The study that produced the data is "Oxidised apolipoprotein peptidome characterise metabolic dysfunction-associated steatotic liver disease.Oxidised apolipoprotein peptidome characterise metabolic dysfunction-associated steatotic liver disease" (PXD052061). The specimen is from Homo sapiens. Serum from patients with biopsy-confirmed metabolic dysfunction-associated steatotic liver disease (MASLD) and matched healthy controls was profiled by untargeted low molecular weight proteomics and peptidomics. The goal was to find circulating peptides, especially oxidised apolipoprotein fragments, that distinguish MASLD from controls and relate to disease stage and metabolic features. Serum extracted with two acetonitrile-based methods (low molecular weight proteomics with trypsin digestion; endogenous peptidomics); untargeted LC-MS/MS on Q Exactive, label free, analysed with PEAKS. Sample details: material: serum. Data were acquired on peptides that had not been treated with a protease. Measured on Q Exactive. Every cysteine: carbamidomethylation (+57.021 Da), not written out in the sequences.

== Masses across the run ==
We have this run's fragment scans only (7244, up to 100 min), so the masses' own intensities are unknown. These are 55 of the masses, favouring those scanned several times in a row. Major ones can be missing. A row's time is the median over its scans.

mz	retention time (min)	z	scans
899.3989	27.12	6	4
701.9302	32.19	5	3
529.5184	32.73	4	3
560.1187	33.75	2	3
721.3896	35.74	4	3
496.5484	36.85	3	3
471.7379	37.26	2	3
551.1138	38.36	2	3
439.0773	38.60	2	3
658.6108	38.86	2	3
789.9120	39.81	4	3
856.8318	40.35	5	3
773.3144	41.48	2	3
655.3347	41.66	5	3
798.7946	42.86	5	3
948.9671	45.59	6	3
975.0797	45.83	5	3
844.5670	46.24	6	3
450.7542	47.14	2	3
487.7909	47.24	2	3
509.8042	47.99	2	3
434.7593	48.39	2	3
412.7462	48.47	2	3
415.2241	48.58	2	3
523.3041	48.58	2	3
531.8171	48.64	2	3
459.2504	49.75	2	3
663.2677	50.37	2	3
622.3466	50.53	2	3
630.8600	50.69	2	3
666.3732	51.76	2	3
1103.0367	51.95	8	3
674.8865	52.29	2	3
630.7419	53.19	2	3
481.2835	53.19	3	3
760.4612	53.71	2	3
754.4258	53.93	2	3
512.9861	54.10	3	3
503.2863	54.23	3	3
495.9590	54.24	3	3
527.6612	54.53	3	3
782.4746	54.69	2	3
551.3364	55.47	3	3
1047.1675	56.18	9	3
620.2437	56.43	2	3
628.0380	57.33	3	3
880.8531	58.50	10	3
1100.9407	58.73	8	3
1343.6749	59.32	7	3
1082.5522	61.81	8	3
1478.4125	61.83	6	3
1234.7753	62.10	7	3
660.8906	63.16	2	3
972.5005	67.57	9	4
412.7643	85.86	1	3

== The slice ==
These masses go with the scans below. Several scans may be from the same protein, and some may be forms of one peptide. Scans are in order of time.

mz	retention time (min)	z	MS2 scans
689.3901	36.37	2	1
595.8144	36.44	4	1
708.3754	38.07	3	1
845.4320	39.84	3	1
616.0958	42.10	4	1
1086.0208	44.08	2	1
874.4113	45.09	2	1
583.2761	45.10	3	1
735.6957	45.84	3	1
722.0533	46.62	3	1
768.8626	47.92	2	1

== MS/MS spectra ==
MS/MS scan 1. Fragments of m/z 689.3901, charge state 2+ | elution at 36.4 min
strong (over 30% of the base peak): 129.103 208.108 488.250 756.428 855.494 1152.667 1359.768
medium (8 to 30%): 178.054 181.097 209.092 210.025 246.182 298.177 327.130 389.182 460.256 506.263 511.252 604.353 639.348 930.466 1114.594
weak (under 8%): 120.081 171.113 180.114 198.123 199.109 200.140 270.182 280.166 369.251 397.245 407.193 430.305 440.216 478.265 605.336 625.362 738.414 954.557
Shortlist:
1) QPPTVVPGGDLAKV, near certain, 99%
From: Tubulin alpha-4A chain (TUBA4A, P68366) (or a close relative)
Assigned peaks: y2 246.182; y4 430.305; y8 756.428; y9 855.494; y10 954.557; y12 1152.667; y13 2+ 625.362; y8-H2O 738.414; b2-H2O 208.108; b2-NH3 209.092; b4-NH3 407.193; b5-NH3 506.263; b6-H2O 604.353; b6-NH3 605.336; b10-H2O 930.466; b12-H2O 1114.594; a2 198.123; int PT-CO 171.113; int PT-H2O 181.097; int PT 199.109; int AK 200.140; int PTV-H2O 280.166; int PTV 298.177; int PGGD 327.130; int PTVV 397.245; int PGGDL 440.216; int PGGDLA 511.252

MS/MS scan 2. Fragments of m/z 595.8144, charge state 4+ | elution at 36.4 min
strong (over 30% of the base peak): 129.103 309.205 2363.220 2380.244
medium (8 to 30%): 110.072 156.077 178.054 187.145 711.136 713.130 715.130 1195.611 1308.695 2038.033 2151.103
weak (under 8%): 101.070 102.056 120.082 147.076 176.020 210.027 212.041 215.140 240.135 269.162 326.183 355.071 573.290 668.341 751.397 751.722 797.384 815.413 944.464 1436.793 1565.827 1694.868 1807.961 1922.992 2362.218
Shortlist:
1) KTIDDLEEKLAQAKEENVGLH, near certain, 99%
From: Tropomyosin alpha-4 chain (TPM4, P67936)
Assigned peaks: y1 156.077; y2 269.162; y3 326.183; y6 668.341; y7 797.384; y11 1195.611; y12 1308.695; y13 1436.793; y14 1565.827; y15 1694.868; y16 1807.961; y17 1922.992; y18 2038.033; y19 2151.103; y20 3+ 751.397; b5 573.290; b7 815.413; b8 944.464; precursor 2380.244; imm Q 101.070; imm E 102.056; imm H 110.072

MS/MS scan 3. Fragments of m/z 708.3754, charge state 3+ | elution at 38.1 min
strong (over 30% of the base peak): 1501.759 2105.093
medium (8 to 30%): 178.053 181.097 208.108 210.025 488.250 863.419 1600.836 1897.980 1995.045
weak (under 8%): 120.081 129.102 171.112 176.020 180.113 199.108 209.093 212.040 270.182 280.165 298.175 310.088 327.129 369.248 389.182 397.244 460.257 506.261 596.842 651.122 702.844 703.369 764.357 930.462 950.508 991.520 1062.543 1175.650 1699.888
Compared with scan 1, this peptide measures about 745.34 Da heavier. Moved by the same mass: that scan's y2 to 991.520 (y8 here), y4 to 1175.650 (y10 here), y8 to 1501.759 (y14 here), y9 to 1600.836 (y15 here), y10 to 1699.888 (y16 here).
Shortlist:
1) QPPTVVPGGDLAKVQRAVCM, near certain, 99%
From: Tubulin alpha-4A chain (TUBA4A, P68366) (or a close relative)
Assigned peaks: y2 310.088; y6 764.357; y7 863.419; y8 991.520; y9 1062.543; y10 1175.650; y13 2+ 702.844; y14 1501.759; y15 1600.836; y16 1699.888; y18 1897.980; y19 1995.045; b2-H2O 208.108; b2-NH3 209.093; b5-NH3 506.261; b10-H2O 930.462; int AV 171.112; int PT-H2O 181.097; int PT 199.108; int PTV-H2O 280.165; int PTV 298.175; int PGGD 327.129; int PTVV 397.244

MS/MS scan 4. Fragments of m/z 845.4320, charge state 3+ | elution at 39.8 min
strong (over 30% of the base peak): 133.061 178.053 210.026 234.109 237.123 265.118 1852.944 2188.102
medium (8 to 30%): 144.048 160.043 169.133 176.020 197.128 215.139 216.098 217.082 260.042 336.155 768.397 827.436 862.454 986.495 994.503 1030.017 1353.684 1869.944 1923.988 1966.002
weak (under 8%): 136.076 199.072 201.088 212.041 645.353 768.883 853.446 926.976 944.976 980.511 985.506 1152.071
Shortlist:
1) TYAPVISAEKAYHEQLSVAEITN, very likely, 90%
From: Tubulin alpha-4A chain (TUBA4A, P68366) (or a close relative)
Assigned peaks: y1 133.061; y2 234.109; b2 265.118; b3 336.155; b17 2+ 944.976; b18 2+ 994.503; b20 2188.102; y2-H2O 216.098; y2-NH3 217.082; b18-H2O 2+ 985.506; a2 237.123; int PV-CO 169.133; int PV 197.128; int AE 201.088; int IT 215.139; imm Y 136.076

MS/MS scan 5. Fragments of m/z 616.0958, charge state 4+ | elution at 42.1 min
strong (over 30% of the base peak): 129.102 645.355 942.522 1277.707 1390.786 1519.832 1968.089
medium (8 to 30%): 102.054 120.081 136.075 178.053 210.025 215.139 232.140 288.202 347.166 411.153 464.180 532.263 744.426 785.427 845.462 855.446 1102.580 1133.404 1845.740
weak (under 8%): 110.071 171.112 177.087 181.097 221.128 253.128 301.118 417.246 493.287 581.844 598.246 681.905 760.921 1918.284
Shortlist:
1) AGKHVPRAVFVDLEPTVIDEIR, near certain, 99%
From: Tubulin alpha-4A chain (TUBA4A, P68366)
Assigned peaks: y2 288.202; y3 417.246; y5 645.355; y6 744.426; y7 845.462; y8 942.522; b5 493.287; b11 2+ 581.844; b12 1277.707; b13 1390.786; b14 1519.832; int AV 171.112; imm E 102.054; imm H 110.071

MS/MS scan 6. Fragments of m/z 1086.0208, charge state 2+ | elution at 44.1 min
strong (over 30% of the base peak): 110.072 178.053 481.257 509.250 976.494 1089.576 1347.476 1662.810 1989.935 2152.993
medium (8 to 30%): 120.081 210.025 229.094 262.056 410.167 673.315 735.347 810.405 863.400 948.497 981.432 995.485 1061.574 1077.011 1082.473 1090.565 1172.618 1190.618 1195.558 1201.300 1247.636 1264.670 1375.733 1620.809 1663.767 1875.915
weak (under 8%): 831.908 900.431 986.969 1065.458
Shortlist:
1) [Gln->pyro-Glu]-QLFHPEQLITGKEDAANNY, likely, 75%
2) [Gln->pyro-Glu]-QIFHPEQLITGKEDAANNY, long shot, 20%
Mass alone cannot separate the I and L versions.
From: Tubulin alpha-4A chain (TUBA4A, P68366) (or a close relative)
Assigned peaks, taking the likeliest candidate: y3 410.167; y9 981.432; y10 1082.473; y11 1195.558; y15 1662.810; y15 2+ 831.908; y16 2+ 900.431; b4 509.250; b6 735.347; b7 863.400; b8 976.494; b9 1089.576; b10 1190.618; b11 1247.636; b12 1375.733; b14 2+ 810.405; b17 1875.915; b18 2+ 995.485; y10-NH3 1065.458; b10-H2O 1172.618; b18-NH3 2+ 986.969; a4 481.257; a8 948.497; a9 1061.574; precursor-H2O 2+ 1077.011; int NN 229.094; imm H 110.072; imm F 120.081

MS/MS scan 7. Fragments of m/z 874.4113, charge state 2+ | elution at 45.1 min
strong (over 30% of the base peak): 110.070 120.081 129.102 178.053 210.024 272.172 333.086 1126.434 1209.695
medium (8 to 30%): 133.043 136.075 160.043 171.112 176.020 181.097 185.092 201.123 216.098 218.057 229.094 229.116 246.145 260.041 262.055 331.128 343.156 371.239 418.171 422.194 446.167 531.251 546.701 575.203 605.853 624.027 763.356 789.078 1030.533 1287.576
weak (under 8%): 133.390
Shortlist:
1) CGDLEEELKNVTNNL, very likely, 90%
From: Tropomyosin alpha-4 chain (TPM4, P67936)
Assigned peaks: y2 246.145; b2 218.057; b3 333.086; b4 446.167; b5 575.203; b11 1287.576; y2-NH3 229.116; y3-NH3 343.156; a1 133.043; a4 418.171

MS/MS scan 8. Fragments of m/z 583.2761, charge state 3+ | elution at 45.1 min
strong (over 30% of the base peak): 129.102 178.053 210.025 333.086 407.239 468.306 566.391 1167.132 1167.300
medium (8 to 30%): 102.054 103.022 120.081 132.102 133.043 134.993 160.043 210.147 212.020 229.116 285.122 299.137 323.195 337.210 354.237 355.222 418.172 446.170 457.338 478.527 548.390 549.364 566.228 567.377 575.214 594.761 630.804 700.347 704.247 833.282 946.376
The same neutral mass as scan 7, in a different charge state and at about the same time. The peaks in common include scan 7's b3, b4 and b5.
Shortlist:
1) CGDLEEELKNVTNNL, near certain, 99%
From: Tropomyosin alpha-4 chain (TPM4, P67936)
Assigned peaks: y1 132.102; b3 333.086; b4 446.170; b5 575.214; b6 704.247; b7 833.282; b8 946.376; b10 2+ 594.761; y2-NH3 229.116; a1 133.043; a4 418.172; imm E 102.054

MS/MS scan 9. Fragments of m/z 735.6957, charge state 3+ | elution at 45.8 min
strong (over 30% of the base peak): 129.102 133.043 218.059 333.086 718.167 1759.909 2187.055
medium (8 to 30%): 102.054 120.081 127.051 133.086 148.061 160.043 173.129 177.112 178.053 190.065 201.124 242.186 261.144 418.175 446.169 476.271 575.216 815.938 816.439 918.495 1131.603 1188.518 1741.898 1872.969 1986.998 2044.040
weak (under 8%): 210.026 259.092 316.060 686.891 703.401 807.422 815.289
Against scan 7, this peptide measures about 457.26 Da heavier. The peaks in common include scan 7's b2, b3, b4 and b5. Moved by the same mass: that scan's y2 to 703.401 (y6 here).
Shortlist:
1) CGDLEEELKNVTNNLKSLE, near certain, 99%
From: Tropomyosin alpha-4 chain (TPM4, P67936)
Assigned peaks: y1 148.061; y2 261.144; y4 476.271; y6 703.401; y8 918.495; y10 1131.603; y12 2+ 686.891; y14 2+ 815.938; y15 1759.909; y16 1872.969; b2 218.059; b3 333.086; b4 446.169; b5 575.216; b10 1188.518; y14-NH3 2+ 807.422; y15-H2O 1741.898; b7-H2O 815.289; a1 133.043; a2 190.065; a4 418.175; int VT-CO 173.129; int VT 201.124; int LK 242.186; int EE 259.092; imm E 102.054; y14 2+ isotope 816.439

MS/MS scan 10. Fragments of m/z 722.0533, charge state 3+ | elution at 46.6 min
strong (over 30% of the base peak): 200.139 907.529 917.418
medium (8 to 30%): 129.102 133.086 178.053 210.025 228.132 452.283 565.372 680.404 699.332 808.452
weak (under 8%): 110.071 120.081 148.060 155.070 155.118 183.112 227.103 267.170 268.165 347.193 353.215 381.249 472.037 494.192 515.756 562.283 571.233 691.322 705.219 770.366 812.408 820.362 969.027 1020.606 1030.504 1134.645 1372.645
Shortlist:
1) NIPGLLAIDQVLPEESQKAE, near certain, 99%
From: WD repeat-containing protein 44 (WDR44, Q5JSH3)
Assigned peaks: y1 148.060; y3 347.193; y5 562.283; y6 691.322; y7 820.362; y8 917.418; y9 1030.504; y9 2+ 515.756; y12 1372.645; y18 2+ 969.027; b2 228.132; b9 907.529; b11 1134.645; y14-NH3 2+ 770.366; a2 200.139; int PE 227.103; int IPG 268.165; int IPGL 381.249; int PGLLA 452.283; int PGLLAI 565.372; int PEESQ 571.233; int PEESQK 699.332

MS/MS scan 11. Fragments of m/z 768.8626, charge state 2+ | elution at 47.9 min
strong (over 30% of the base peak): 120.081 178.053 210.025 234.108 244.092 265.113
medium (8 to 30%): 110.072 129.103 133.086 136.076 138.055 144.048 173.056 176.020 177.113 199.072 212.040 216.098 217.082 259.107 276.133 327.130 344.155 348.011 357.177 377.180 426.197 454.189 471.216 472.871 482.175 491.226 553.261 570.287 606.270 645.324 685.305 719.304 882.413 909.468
Shortlist:
1) DGALNVDLTEFQTN, near certain, 99%
From: Tubulin alpha-4A chain (TUBA4A, P68366) (or a close relative)
Assigned peaks: y2 234.108; b2 173.056; b3 244.092; b4 357.177; b5 471.216; b6 570.287; b7 685.305; y2-NH3 217.082; y3-H2O 344.155; y4-H2O 491.226; b5-NH3 454.189; b6-NH3 553.261; b9-NH3 882.413; a3 216.098; int FQ 276.133; int FQT 377.180; imm F 120.081

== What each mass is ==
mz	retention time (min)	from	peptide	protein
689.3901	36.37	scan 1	QPPTVVPGGDLAKV	TUBA4A (or a close relative)
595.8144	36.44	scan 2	KTIDDLEEKLAQAKEENVGLH	TPM4
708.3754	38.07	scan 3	QPPTVVPGGDLAKVQRAVCM	TUBA4A (or a close relative)
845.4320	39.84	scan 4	TYAPVISAEKAYHEQLSVAEITN	TUBA4A (or a close relative)
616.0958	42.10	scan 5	AGKHVPRAVFVDLEPTVIDEIR	TUBA4A
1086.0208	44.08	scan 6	[Gln->pyro-Glu]-QLFHPEQLITGKEDAANNY (I or L uncertain)	TUBA4A (or a close relative)
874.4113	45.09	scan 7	CGDLEEELKNVTNNL	TPM4
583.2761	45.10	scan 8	CGDLEEELKNVTNNL	TPM4
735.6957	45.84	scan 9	CGDLEEELKNVTNNLKSLE	TPM4
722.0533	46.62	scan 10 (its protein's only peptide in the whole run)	NIPGLLAIDQVLPEESQKAE	WDR44 (rests on one peptide)
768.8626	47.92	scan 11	DGALNVDLTEFQTN	TUBA4A (or a close relative)

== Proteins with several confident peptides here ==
- Scans 1, 3, 4, 5, 6 and 11: 6 peptides of Tubulin alpha-4A chain (TUBA4A, P68366). These scans cover residues 58-79, 85-103, 245-258, 271-293 and 358-377 of its 448 residues. 5 of the peptides could also come from a close relative.
- Scans 2, 7, 8 and 9: 3 peptides of Tropomyosin alpha-4 chain (TPM4, P67936). These scans cover residues 154-172 and 215-235 of its 248 residues.